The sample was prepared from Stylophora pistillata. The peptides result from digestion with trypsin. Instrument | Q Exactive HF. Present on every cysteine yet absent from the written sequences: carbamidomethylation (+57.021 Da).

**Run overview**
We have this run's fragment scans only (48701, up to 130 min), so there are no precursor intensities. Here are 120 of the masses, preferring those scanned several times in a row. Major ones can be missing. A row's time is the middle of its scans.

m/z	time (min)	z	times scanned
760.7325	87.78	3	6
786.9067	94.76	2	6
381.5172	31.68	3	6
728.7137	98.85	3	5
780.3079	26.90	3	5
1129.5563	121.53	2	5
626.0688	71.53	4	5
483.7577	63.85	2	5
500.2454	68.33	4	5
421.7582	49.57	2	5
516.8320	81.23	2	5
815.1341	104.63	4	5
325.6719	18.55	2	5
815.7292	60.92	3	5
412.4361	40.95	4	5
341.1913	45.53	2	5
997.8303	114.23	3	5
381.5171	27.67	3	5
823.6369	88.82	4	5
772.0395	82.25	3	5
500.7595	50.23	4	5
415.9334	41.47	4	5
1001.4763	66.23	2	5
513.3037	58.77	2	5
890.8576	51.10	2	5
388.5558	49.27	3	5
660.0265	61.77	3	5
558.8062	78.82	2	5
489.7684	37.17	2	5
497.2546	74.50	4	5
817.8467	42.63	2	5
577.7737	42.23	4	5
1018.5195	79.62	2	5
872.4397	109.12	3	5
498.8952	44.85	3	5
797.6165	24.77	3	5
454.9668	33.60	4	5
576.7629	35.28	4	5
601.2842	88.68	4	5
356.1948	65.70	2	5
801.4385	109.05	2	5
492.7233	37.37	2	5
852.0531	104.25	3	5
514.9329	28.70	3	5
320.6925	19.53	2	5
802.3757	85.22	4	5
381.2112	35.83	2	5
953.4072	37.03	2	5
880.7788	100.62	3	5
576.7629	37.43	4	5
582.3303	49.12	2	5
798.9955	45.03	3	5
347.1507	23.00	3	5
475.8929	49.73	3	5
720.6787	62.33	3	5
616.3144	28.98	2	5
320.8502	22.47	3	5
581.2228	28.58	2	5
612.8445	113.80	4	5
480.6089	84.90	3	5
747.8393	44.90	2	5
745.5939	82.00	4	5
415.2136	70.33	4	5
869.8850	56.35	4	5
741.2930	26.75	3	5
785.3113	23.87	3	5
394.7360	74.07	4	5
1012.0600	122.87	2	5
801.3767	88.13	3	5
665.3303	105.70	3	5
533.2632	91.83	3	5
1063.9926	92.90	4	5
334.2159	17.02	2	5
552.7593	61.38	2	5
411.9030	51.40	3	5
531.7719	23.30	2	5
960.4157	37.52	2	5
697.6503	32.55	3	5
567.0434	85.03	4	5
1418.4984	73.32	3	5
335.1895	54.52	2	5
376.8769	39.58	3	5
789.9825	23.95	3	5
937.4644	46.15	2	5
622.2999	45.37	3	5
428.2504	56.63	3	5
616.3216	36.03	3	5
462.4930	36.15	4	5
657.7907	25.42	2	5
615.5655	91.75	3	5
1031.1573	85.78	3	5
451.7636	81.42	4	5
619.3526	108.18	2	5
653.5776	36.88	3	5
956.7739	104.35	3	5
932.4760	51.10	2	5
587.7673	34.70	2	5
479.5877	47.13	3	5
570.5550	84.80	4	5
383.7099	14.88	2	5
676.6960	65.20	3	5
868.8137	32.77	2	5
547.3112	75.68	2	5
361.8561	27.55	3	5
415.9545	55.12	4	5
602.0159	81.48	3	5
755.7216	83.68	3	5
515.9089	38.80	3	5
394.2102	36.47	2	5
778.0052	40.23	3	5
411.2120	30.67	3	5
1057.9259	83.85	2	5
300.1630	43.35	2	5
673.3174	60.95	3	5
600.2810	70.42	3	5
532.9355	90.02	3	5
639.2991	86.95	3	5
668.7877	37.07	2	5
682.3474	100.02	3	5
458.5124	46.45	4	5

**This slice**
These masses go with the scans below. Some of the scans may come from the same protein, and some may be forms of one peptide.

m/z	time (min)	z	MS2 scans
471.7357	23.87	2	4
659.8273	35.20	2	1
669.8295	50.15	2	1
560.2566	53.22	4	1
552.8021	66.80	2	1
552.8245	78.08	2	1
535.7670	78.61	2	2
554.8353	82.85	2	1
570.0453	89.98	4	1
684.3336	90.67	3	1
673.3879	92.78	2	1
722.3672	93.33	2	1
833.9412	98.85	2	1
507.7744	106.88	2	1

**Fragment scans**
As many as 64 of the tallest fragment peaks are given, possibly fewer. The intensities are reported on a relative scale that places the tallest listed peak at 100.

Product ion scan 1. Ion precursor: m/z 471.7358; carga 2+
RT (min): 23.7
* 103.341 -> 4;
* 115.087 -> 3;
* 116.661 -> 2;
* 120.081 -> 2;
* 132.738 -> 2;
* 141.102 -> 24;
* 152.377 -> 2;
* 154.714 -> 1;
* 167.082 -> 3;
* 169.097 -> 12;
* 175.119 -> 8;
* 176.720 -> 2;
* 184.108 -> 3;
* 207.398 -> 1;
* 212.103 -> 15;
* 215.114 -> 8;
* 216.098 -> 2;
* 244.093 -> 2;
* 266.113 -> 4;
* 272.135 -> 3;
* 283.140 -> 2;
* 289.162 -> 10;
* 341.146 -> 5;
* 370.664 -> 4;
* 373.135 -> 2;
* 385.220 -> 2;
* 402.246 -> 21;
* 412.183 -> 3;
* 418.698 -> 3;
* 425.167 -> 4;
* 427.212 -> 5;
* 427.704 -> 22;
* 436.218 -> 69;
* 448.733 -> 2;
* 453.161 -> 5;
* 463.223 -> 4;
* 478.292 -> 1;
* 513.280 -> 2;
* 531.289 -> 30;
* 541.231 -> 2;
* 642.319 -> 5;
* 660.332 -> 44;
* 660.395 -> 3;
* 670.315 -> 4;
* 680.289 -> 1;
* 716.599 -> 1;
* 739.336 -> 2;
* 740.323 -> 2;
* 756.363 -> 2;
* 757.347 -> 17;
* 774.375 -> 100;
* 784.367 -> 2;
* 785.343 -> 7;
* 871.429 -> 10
Fragment matches: 175.119 -> y_1 +R, 289.162 -> y_2 +N, 402.246 -> y_3 +L, 531.289 -> y_4 +E, 212.103 -> b_2 +PN, 341.146 -> b_3 +E, 412.183 -> b_4 +A, 541.231 -> b_5 +E, 272.135 -> y_2-NH3, 385.220 -> y_3-NH3, 513.280 -> y_4-H2O, 184.108 -> a_2, 463.223 -> precursor-NH3++
Peptide candidates: {"PNEAELNR": 0.99}

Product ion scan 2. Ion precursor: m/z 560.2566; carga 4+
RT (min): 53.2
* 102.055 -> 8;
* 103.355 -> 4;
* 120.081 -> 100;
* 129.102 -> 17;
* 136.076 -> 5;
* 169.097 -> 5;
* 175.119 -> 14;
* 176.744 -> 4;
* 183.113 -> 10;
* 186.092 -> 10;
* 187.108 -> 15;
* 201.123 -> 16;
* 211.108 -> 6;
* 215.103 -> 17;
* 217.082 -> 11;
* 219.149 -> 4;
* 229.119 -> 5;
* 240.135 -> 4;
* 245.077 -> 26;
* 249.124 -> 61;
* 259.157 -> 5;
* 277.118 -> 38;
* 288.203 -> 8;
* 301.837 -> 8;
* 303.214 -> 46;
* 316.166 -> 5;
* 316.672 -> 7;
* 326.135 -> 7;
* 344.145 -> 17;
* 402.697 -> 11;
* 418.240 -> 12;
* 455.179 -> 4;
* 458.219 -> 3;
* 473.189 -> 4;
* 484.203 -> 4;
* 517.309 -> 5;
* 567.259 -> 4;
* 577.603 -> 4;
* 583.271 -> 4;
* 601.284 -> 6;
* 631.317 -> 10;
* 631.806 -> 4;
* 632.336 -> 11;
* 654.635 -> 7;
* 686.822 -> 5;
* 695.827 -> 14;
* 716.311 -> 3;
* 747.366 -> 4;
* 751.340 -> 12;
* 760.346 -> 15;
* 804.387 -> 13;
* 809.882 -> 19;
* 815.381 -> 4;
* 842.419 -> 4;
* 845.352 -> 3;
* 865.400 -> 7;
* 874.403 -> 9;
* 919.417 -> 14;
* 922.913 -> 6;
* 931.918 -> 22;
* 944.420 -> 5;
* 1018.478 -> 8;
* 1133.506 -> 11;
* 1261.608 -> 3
Fragment matches: -
Peptide candidates: unknown

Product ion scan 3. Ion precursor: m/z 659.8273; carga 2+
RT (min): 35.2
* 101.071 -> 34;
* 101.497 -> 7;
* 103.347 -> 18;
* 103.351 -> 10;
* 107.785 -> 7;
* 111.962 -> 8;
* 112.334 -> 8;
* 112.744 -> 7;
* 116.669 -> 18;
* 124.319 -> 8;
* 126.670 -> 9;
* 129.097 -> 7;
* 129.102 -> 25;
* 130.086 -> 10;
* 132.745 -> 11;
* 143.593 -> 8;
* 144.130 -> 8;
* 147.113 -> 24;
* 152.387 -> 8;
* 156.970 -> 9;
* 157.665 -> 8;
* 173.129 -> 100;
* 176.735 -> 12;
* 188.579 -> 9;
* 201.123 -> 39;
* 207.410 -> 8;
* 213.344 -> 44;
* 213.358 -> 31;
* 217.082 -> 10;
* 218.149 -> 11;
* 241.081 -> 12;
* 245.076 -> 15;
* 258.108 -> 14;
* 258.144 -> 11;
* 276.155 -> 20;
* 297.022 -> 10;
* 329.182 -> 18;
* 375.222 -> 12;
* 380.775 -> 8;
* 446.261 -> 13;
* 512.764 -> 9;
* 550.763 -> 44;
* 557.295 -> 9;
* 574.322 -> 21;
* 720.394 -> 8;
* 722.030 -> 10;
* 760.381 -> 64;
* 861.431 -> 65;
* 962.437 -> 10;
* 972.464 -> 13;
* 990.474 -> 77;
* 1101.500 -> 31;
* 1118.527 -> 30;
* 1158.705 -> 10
Fragment matches: 147.113 -> y_1 +K, 276.155 -> y_2 +E, 375.222 -> y_3 +V, 446.261 -> y_4 +A, 574.322 -> y_5 +Q, 760.381 -> y_7 +GE, 861.431 -> y_8 +T, 990.474 -> y_9 +E, 1118.527 -> y_10 +Q, 201.123 -> b_2 +SL, 329.182 -> b_3 +Q, 129.102 -> y_1-H2O, 130.086 -> y_1-NH3, 258.144 -> y_2-H2O, 557.295 -> y_5-NH3, 972.464 -> y_9-H2O, 1101.500 -> y_10-NH3, 550.763 -> y_10-H2O++, 173.129 -> a_2, 258.108 -> internal-QE, 101.071 -> Q immonium
Peptide candidates: {"SLQETGEQAVEK": 0.99}

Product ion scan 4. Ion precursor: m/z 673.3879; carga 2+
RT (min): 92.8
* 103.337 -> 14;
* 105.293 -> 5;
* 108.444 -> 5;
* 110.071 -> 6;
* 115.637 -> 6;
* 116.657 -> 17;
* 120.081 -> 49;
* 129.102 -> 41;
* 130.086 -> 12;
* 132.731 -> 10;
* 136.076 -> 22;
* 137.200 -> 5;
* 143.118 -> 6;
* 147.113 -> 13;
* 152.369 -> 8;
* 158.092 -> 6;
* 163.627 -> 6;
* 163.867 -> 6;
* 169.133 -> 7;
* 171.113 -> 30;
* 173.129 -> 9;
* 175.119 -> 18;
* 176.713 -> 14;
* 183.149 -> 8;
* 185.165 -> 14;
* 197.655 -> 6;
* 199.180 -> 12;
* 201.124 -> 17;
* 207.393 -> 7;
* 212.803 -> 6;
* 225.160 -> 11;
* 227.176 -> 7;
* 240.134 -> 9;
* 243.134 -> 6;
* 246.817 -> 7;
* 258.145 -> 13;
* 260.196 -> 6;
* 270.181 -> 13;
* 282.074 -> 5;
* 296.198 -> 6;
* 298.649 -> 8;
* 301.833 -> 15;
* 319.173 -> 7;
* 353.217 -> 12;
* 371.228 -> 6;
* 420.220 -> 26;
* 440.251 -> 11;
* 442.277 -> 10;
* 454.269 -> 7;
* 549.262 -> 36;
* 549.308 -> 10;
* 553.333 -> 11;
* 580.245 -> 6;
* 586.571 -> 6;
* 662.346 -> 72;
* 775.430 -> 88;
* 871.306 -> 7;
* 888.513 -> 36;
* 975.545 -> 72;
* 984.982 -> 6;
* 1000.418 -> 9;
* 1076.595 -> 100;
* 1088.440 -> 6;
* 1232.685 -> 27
Fragment matches: 175.119 -> y_1 +R, 319.173 -> y_3 +GS, 420.220 -> y_4 +T, 549.262 -> y_5 +E, 662.346 -> y_6 +L, 775.430 -> y_7 +L, 888.513 -> y_8 +L, 975.545 -> y_9 +S, 1076.595 -> y_10 +T, 1232.685 -> y_12 +GV, 171.113 -> b_2 +IG, 270.181 -> b_3 +V, 371.228 -> b_4 +T, 158.092 -> y_1-NH3, 353.217 -> b_4-H2O, 440.251 -> b_5-H2O, 553.333 -> b_6-H2O, 143.118 -> a_2, 173.129 -> internal-VT-CO, 199.180 -> internal-LL-CO, 201.124 -> internal-VT, 227.176 -> internal-LL, 240.134 -> internal-GVT-H2O, 243.134 -> internal-LE, 258.145 -> internal-GVT
Peptide candidates: {"IGVTSLLLETGSR": 0.99}

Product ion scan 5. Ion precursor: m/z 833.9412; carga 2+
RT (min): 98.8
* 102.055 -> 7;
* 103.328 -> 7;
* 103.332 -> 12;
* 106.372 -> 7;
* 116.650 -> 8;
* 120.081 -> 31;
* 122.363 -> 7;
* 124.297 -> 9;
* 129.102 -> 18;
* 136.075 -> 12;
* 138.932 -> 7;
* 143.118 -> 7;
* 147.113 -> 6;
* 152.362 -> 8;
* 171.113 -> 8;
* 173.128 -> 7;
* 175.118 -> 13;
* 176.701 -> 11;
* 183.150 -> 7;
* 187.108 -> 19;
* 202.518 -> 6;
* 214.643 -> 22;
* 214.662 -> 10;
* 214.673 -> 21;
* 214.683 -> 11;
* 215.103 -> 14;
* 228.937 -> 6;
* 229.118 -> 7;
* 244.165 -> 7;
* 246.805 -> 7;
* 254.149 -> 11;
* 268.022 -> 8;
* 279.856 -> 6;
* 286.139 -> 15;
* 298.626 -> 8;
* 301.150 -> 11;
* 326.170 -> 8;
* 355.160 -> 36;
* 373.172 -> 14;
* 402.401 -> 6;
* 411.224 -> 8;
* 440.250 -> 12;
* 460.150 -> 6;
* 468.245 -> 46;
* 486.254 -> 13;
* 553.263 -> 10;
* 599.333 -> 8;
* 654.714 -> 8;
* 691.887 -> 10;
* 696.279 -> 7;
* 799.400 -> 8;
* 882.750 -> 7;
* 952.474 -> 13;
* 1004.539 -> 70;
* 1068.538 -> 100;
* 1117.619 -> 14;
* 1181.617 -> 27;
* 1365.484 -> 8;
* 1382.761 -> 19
Fragment matches: 147.113 -> y_1 +K, 553.263 -> y_5, 799.400 -> y_7 +FV, 1068.538 -> y_10 +PAT, 1181.617 -> y_11 +L, 215.103 -> b_2 +DV, 286.139 -> b_3 +A, 373.172 -> b_4 +S, 486.254 -> b_5 +L, 599.333 -> b_6 +L, 129.102 -> y_1-H2O, 1004.539 -> y_10-CH4SO, 1117.619 -> y_11-CH4SO, 355.160 -> b_4-H2O, 468.245 -> b_5-H2O, 187.108 -> a_2, 143.118 -> internal-VA-CO, 171.113 -> internal-VA, 120.081 -> F immonium
Peptide candidates: {"DVASLLPATFVTASM[+15.9949]K": 0.99}

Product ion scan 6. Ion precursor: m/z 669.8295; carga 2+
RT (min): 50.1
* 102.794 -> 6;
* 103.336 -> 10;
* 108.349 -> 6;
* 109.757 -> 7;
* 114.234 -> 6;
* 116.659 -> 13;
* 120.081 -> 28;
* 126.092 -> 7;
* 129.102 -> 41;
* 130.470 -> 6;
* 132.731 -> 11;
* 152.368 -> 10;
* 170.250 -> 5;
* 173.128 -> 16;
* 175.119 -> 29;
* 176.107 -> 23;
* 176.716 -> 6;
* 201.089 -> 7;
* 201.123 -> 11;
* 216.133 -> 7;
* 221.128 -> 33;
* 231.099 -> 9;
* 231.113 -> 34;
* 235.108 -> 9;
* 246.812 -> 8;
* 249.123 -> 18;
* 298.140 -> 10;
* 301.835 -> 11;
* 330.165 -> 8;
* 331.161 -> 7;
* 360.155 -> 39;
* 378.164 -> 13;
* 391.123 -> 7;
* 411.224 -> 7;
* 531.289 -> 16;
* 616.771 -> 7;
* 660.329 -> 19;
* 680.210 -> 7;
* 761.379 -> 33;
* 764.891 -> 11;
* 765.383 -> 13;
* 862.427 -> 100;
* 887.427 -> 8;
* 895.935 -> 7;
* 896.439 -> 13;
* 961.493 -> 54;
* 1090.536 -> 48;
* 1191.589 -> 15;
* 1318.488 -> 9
Fragment matches: 175.119 -> y_1 +R, 531.289 -> y_4 +QLD, 660.329 -> y_5 +E, 761.379 -> y_6 +T, 862.427 -> y_7 +T, 961.493 -> y_8 +V, 1090.536 -> y_9 +E, 1191.589 -> y_10 +T, 249.123 -> b_2 +FT, 378.164 -> b_3 +E, 231.113 -> b_2-H2O, 360.155 -> b_3-H2O, 221.128 -> a_2, 173.128 -> internal-VT-CO, 201.123 -> internal-VT, 231.099 -> internal-TE, 330.165 -> internal-TEV, 120.081 -> F immonium
Peptide candidates: {"FTEVTTEQLDR": 0.99}

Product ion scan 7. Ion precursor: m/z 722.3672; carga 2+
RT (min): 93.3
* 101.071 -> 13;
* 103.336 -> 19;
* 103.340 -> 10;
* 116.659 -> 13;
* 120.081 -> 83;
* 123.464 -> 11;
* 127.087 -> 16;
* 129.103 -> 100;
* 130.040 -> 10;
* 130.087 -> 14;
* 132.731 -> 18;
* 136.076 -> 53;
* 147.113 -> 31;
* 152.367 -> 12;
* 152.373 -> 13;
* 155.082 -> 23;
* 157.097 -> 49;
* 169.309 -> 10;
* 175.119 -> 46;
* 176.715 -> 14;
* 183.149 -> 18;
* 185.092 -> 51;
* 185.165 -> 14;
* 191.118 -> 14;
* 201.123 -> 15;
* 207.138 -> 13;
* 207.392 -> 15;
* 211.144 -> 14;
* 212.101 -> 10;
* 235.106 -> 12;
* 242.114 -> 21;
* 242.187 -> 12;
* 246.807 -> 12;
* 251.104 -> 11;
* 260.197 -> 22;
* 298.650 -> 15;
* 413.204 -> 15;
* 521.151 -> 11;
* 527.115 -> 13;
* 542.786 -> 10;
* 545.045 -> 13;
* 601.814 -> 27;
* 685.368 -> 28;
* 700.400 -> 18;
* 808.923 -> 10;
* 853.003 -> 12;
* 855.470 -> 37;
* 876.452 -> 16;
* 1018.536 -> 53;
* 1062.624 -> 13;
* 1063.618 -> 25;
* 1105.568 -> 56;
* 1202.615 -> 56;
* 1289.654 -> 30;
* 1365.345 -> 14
Fragment matches: 175.119 -> y_1 +R, 685.368 -> y_5, 855.470 -> y_7 +GL, 1018.536 -> y_8 +Y, 1105.568 -> y_9 +S, 1202.615 -> y_10 +P, 601.814 -> y_10++, 1289.654 -> y_11 +S, 155.082 -> b_2 +GP, 242.114 -> b_3 +S, 127.087 -> a_2, 157.097 -> internal-PS-CO, 185.092 -> internal-PS, 201.123 -> internal-LS, 251.104 -> internal-SY, 120.081 -> F immonium, 136.076 -> Y immonium
Peptide candidates: {"GPSPSYGLSLYFR": 0.99}

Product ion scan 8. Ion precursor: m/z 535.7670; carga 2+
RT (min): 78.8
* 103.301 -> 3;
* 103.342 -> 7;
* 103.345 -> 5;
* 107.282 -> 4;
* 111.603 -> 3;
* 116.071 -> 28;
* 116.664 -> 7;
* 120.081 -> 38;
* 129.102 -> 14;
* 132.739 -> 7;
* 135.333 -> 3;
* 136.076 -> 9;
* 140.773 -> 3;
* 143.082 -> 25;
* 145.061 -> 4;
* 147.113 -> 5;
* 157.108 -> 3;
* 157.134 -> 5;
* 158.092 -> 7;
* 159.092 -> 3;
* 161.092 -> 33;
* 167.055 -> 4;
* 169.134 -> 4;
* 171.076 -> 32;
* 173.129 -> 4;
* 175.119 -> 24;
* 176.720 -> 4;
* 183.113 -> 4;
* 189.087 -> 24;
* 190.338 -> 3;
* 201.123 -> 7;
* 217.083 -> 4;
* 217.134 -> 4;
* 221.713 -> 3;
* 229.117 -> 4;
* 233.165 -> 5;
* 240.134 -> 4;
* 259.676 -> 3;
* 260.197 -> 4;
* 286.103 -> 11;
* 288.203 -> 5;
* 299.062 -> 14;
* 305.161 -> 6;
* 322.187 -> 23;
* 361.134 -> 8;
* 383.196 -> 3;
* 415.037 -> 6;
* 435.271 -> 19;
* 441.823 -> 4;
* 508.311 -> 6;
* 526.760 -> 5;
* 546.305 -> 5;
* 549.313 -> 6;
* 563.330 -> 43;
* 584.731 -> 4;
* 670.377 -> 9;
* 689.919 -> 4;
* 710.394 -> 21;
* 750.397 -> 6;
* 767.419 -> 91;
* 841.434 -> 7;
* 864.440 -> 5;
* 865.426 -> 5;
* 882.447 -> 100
Fragment matches: 175.119 -> y_1 +R, 322.187 -> y_2 +F, 435.271 -> y_3 +I, 563.330 -> y_4 +Q, 710.394 -> y_5 +F, 767.419 -> y_6 +G, 882.447 -> y_7 +D, 189.087 -> b_2 +ST, 361.134 -> b_4 +DG, 157.108 -> y_1-H2O, 158.092 -> y_1-NH3, 305.161 -> y_2-NH3, 546.305 -> y_4-NH3, 750.397 -> y_6-NH3, 864.440 -> y_7-H2O, 865.426 -> y_7-NH3, 171.076 -> b_2-H2O, 286.103 -> b_3-H2O, 161.092 -> a_2, 526.760 -> precursor-H2O++, 217.083 -> internal-TD, 120.081 -> F immonium
Peptide candidates: {"STDGFQIFR": 0.99}

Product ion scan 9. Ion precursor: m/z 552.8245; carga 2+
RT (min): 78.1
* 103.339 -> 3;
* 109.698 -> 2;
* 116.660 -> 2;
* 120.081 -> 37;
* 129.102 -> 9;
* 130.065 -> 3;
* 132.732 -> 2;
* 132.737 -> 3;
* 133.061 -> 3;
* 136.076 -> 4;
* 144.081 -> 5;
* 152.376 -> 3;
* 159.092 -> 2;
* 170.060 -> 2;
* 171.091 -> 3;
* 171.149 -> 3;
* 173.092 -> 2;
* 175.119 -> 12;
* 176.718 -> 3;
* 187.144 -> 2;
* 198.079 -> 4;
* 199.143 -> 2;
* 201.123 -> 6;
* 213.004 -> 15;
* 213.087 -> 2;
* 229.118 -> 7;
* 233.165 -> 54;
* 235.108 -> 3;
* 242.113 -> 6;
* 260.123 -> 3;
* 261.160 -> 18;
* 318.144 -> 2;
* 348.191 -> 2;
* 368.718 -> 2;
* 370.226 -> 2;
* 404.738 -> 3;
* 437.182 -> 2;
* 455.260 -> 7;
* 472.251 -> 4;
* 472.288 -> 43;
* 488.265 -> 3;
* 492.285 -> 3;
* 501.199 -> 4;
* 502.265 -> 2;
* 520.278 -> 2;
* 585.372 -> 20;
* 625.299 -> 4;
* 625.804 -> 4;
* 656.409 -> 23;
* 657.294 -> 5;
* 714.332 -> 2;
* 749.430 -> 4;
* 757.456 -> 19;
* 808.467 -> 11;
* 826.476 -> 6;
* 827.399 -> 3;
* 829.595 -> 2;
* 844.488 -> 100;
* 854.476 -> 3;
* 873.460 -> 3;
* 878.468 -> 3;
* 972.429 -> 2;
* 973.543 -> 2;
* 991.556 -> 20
Fragment matches: 175.119 -> y_1 +R, 472.288 -> y_4 +PIS, 585.372 -> y_5 +L, 656.409 -> y_6 +A, 757.456 -> y_7 +T, 844.488 -> y_8 +S, 991.556 -> y_9 +F, 261.160 -> b_2 +IF, 348.191 -> b_3 +S, 520.278 -> b_5 +TA, 455.260 -> y_4-NH3, 370.226 -> y_7-H2O++, 826.476 -> y_8-H2O, 973.543 -> y_9-H2O, 502.265 -> b_5-H2O, 233.165 -> a_2, 173.092 -> internal-TA, 201.123 -> internal-IS, 235.108 -> internal-FS, 242.113 -> internal-STA-H2O, 260.123 -> internal-STA, 120.081 -> F immonium
Peptide candidates: {"IFSTALPISR": 0.99}

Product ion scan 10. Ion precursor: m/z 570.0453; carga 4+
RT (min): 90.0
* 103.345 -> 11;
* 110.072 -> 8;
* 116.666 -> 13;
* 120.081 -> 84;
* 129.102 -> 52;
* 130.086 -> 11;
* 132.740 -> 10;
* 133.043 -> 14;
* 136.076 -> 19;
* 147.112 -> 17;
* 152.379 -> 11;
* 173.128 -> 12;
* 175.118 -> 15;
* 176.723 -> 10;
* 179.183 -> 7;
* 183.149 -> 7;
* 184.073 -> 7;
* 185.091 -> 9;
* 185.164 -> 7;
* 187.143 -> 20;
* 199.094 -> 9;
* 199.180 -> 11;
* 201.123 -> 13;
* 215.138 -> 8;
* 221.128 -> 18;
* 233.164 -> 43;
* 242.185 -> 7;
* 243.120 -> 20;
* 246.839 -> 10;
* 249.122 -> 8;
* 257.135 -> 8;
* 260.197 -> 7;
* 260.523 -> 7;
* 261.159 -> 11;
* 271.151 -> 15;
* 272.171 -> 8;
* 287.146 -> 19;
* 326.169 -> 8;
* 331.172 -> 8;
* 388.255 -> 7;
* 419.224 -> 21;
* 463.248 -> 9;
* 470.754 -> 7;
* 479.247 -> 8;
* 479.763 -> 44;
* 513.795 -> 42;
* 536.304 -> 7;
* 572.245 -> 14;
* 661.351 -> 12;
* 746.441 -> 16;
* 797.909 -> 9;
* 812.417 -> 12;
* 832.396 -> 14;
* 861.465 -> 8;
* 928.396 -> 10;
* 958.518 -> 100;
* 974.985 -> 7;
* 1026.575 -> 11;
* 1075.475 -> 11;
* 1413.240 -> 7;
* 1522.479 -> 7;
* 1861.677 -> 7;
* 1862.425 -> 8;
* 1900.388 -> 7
Fragment matches: 147.112 -> y_1 +K, 260.197 -> y_2 +I, 388.255 -> y_3 +Q, 746.441 -> y_6 +TEK, 861.465 -> y_7 +D, 958.518 -> y_8 +P, 479.763 -> y_8++, 536.304 -> y_9++ +L, 261.159 -> b_2 +LF, 832.396 -> b_7, 129.102 -> y_1-H2O, 130.086 -> y_1-NH3, 242.185 -> y_2-H2O, 470.754 -> y_8-H2O++, 233.164 -> a_2, 326.169 -> internal-LPD, 110.072 -> H immonium, 120.081 -> F immonium, 133.043 -> C(cam) immonium
Peptide candidates: {"LFTFHADICTLPDTEKQIK": 0.99}

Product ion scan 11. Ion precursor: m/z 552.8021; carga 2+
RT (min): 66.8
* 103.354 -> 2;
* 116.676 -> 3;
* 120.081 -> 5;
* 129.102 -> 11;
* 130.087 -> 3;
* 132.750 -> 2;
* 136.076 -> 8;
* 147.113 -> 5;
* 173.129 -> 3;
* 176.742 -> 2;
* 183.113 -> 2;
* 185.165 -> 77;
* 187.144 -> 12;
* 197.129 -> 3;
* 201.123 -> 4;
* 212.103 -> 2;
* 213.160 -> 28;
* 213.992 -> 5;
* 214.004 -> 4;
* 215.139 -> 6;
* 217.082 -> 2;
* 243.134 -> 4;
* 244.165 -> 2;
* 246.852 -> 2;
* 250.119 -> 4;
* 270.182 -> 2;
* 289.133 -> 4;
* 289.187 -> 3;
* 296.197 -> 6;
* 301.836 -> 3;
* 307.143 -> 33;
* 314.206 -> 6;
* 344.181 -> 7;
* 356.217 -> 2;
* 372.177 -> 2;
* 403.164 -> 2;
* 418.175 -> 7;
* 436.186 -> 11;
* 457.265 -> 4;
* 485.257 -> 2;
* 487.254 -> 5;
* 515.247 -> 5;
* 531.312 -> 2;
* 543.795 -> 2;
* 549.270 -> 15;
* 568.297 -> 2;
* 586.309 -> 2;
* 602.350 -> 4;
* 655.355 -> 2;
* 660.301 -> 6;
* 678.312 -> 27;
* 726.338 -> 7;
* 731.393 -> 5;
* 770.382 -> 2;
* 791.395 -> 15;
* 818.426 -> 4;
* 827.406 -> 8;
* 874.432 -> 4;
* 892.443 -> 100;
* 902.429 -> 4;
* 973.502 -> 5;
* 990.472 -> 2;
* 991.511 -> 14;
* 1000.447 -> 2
Fragment matches: 147.113 -> y_1 +K, 307.143 -> y_2 +C, 436.186 -> y_3 +E, 549.270 -> y_4 +L, 678.312 -> y_5 +E, 791.395 -> y_6 +L, 892.443 -> y_7 +T, 991.511 -> y_8 +V, 213.160 -> b_2 +IV, 314.206 -> b_3 +T, 129.102 -> y_1-H2O, 130.087 -> y_1-NH3, 289.133 -> y_2-H2O, 418.175 -> y_3-H2O, 660.301 -> y_5-H2O, 874.432 -> y_7-H2O, 973.502 -> y_8-H2O, 487.254 -> y_8-H2O++, 296.197 -> b_3-H2O, 185.165 -> a_2, 543.795 -> precursor-H2O++, 173.129 -> internal-VT-CO, 183.113 -> internal-VT-H2O, 187.144 -> internal-TL-CO, 197.129 -> internal-TL-H2O, 201.123 -> internal-VT, 215.139 -> internal-TL, 243.134 -> internal-LE, 344.181 -> internal-TLE, 356.217 -> internal-LEL, 372.177 -> internal-ELE, 403.164 -> internal-LEC, 457.265 -> internal-TLEL, 485.257 -> internal-LELE
Peptide candidates: {"IVTLELECK": 0.99}

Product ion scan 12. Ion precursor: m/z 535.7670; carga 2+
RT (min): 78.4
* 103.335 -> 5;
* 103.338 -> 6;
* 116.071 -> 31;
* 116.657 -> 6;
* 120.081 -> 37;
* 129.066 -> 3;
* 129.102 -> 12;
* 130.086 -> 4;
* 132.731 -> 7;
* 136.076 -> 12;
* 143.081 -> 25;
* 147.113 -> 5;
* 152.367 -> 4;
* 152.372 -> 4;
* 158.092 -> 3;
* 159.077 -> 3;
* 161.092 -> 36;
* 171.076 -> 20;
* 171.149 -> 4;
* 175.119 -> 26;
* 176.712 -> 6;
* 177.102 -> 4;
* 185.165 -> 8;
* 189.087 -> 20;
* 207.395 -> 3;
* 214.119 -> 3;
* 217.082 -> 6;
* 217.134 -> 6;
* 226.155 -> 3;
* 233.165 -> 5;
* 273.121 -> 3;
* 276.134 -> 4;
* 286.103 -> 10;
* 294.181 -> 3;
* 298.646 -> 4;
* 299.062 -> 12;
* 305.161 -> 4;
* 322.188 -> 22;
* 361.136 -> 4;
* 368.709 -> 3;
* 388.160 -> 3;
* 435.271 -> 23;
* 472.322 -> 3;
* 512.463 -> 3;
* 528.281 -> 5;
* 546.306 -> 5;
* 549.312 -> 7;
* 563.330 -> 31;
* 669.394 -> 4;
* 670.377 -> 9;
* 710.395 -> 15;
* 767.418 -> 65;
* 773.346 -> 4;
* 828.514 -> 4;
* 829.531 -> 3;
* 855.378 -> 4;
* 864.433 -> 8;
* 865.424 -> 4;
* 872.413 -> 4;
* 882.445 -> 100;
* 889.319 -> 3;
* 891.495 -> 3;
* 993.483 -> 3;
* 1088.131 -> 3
The same precursor as scan 8 and at about the same time. Shared peaks include that scan's b_4, y_1, y_2, y_3, y_4, y_5, y_6 and y_7.
Fragment matches: 175.119 -> y_1 +R, 322.188 -> y_2 +F, 435.271 -> y_3 +I, 563.330 -> y_4 +Q, 710.395 -> y_5 +F, 767.418 -> y_6 +G, 882.445 -> y_7 +D, 189.087 -> b_2 +ST, 361.136 -> b_4 +DG, 158.092 -> y_1-NH3, 305.161 -> y_2-NH3, 546.306 -> y_4-NH3, 864.433 -> y_7-H2O, 865.424 -> y_7-NH3, 171.076 -> b_2-H2O, 286.103 -> b_3-H2O, 161.092 -> a_2, 217.082 -> internal-TD, 276.134 -> internal-FQ, 120.081 -> F immonium
Peptide candidates: {"STDGFQIFR": 0.99}

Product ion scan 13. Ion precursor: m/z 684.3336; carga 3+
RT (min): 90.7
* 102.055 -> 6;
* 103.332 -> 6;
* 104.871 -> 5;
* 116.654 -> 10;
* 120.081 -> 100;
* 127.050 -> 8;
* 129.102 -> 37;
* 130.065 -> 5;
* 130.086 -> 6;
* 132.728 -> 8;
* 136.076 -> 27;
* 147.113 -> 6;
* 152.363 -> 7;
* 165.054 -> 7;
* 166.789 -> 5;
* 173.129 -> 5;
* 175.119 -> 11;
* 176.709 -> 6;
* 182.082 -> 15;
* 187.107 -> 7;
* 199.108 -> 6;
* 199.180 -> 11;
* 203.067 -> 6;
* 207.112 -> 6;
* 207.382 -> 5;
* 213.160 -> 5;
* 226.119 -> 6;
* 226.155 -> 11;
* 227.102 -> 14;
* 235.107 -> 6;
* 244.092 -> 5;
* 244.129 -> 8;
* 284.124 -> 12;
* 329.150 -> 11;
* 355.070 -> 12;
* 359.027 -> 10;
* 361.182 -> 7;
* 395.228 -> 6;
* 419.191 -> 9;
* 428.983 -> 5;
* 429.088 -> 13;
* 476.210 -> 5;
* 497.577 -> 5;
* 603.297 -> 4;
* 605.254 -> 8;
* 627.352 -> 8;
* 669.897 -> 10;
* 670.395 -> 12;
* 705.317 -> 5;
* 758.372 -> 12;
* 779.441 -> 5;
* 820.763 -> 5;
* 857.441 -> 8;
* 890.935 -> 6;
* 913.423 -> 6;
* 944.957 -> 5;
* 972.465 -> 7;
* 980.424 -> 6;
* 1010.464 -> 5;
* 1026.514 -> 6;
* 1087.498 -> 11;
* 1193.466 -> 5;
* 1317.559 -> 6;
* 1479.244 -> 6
Fragment matches: -
Peptide candidates: no reliable match

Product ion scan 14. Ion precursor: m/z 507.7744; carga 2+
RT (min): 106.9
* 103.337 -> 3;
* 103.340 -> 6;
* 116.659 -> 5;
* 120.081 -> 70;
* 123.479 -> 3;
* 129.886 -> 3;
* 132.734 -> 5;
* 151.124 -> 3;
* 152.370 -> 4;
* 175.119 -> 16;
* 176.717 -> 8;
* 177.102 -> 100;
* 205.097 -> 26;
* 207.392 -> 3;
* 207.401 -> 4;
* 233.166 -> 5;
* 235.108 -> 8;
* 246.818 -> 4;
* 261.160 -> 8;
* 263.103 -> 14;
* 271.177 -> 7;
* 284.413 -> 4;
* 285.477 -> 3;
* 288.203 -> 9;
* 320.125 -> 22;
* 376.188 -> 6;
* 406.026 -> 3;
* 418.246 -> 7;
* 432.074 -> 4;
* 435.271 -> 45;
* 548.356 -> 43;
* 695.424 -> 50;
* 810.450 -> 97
Fragment matches: 175.119 -> y_1 +R, 288.203 -> y_2 +L, 435.271 -> y_3 +F, 548.356 -> y_4 +L, 695.424 -> y_5 +F, 810.450 -> y_6 +D, 205.097 -> b_2 +GF, 320.125 -> b_3 +D, 271.177 -> y_2-NH3, 418.246 -> y_3-NH3, 177.102 -> a_2, 233.166 -> internal-FL-CO, 235.108 -> internal-FD-CO, 261.160 -> internal-FL, 263.103 -> internal-FD, 376.188 -> internal-DFL, 120.081 -> F immonium
Peptide candidates: {"GFDFLFLR": 0.99}

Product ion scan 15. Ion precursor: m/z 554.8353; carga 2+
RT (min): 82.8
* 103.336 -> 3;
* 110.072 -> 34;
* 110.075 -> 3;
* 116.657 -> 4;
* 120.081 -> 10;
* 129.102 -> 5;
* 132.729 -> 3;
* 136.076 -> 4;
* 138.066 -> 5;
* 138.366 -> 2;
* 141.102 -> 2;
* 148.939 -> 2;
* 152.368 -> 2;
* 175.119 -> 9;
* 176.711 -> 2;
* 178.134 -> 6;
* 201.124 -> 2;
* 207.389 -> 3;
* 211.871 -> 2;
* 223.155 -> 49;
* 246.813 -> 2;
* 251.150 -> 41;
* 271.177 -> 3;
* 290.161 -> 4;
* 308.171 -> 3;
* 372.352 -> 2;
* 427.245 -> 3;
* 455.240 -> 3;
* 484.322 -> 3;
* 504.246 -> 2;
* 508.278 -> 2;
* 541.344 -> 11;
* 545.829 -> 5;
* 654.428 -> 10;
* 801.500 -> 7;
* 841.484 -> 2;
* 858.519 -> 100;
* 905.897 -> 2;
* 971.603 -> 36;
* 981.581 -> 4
Fragment matches: 175.119 -> y_1 +R, 484.322 -> y_4 +PVI, 541.344 -> y_5 +G, 271.177 -> y_5++, 654.428 -> y_6 +L, 801.500 -> y_7 +F, 858.519 -> y_8 +G, 971.603 -> y_9 +L, 251.150 -> b_2 +HL, 308.171 -> b_3 +G, 455.240 -> b_4 +F, 290.161 -> b_3-H2O, 223.155 -> a_2, 427.245 -> a_4, 545.829 -> precursor-H2O++, 110.072 -> H immonium, 120.081 -> F immonium
Peptide candidates: {"HLGFLGPVIR": 0.99}

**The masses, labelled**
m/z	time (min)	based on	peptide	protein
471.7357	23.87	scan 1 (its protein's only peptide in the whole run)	PNEAELNR	ACAD10 (rests on one peptide)
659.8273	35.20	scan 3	SLQETGEQAVEK	Golgin subfamily A member 6-like protein 22 (A0A2B4S5M1)
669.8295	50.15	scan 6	FTEVTTEQLDR	Golgin subfamily A member 6-like protein 22 (A0A2B4S5M1)
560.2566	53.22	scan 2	unassigned	-
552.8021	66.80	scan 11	IVTLELECK	Uncharacterized protein (A0A2B4RG31)
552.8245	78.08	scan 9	IFSTALPISR	Uncharacterized protein (A0A2B4RGG3)
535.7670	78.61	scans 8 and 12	STDGFQIFR	Uncharacterized protein (A0A2B4RG31)
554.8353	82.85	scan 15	HLGFLGPVIR	HEPH
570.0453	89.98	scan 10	LFTFHADICTLPDTEKQIK	ALB of Bos taurus, a contaminant
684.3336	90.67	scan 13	unassigned	-
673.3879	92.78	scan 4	IGVTSLLLETGSR	TNXB
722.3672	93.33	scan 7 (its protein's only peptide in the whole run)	GPSPSYGLSLYFR	Uncharacterized protein (A0A2B4S7H3) (rests on one peptide)
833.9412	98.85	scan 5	DVASLLPATFVTASM[+15.9949]K	HEPH
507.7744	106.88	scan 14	GFDFLFLR	Uncharacterized protein (A0A2B4RGG3)

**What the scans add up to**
- Scans 3 and 6: 2 peptides of Golgin subfamily A member 6-like protein 22 (AWC38_SpisGene11543, A0A2B4S5M1). These scans cover residues 124-135 and 644-654 of its 803 residues.
- Scans 5 and 15: 2 peptides of Hephaestin (HEPH, A0A2B4SD74). These scans cover residues 322-337 and 453-462 of its 867 residues.
- Scans 8, 11 and 12: 2 peptides of Uncharacterized protein (AWC38_SpisGene18357, A0A2B4RG31). These scans cover residues 14-22 and 180-188 of its 596 residues.
- Scans 9 and 14: 2 peptides of Uncharacterized protein (AWC38_SpisGene20304, A0A2B4RGG3). These scans cover residues 177-184 and 769-778 of its 827 residues.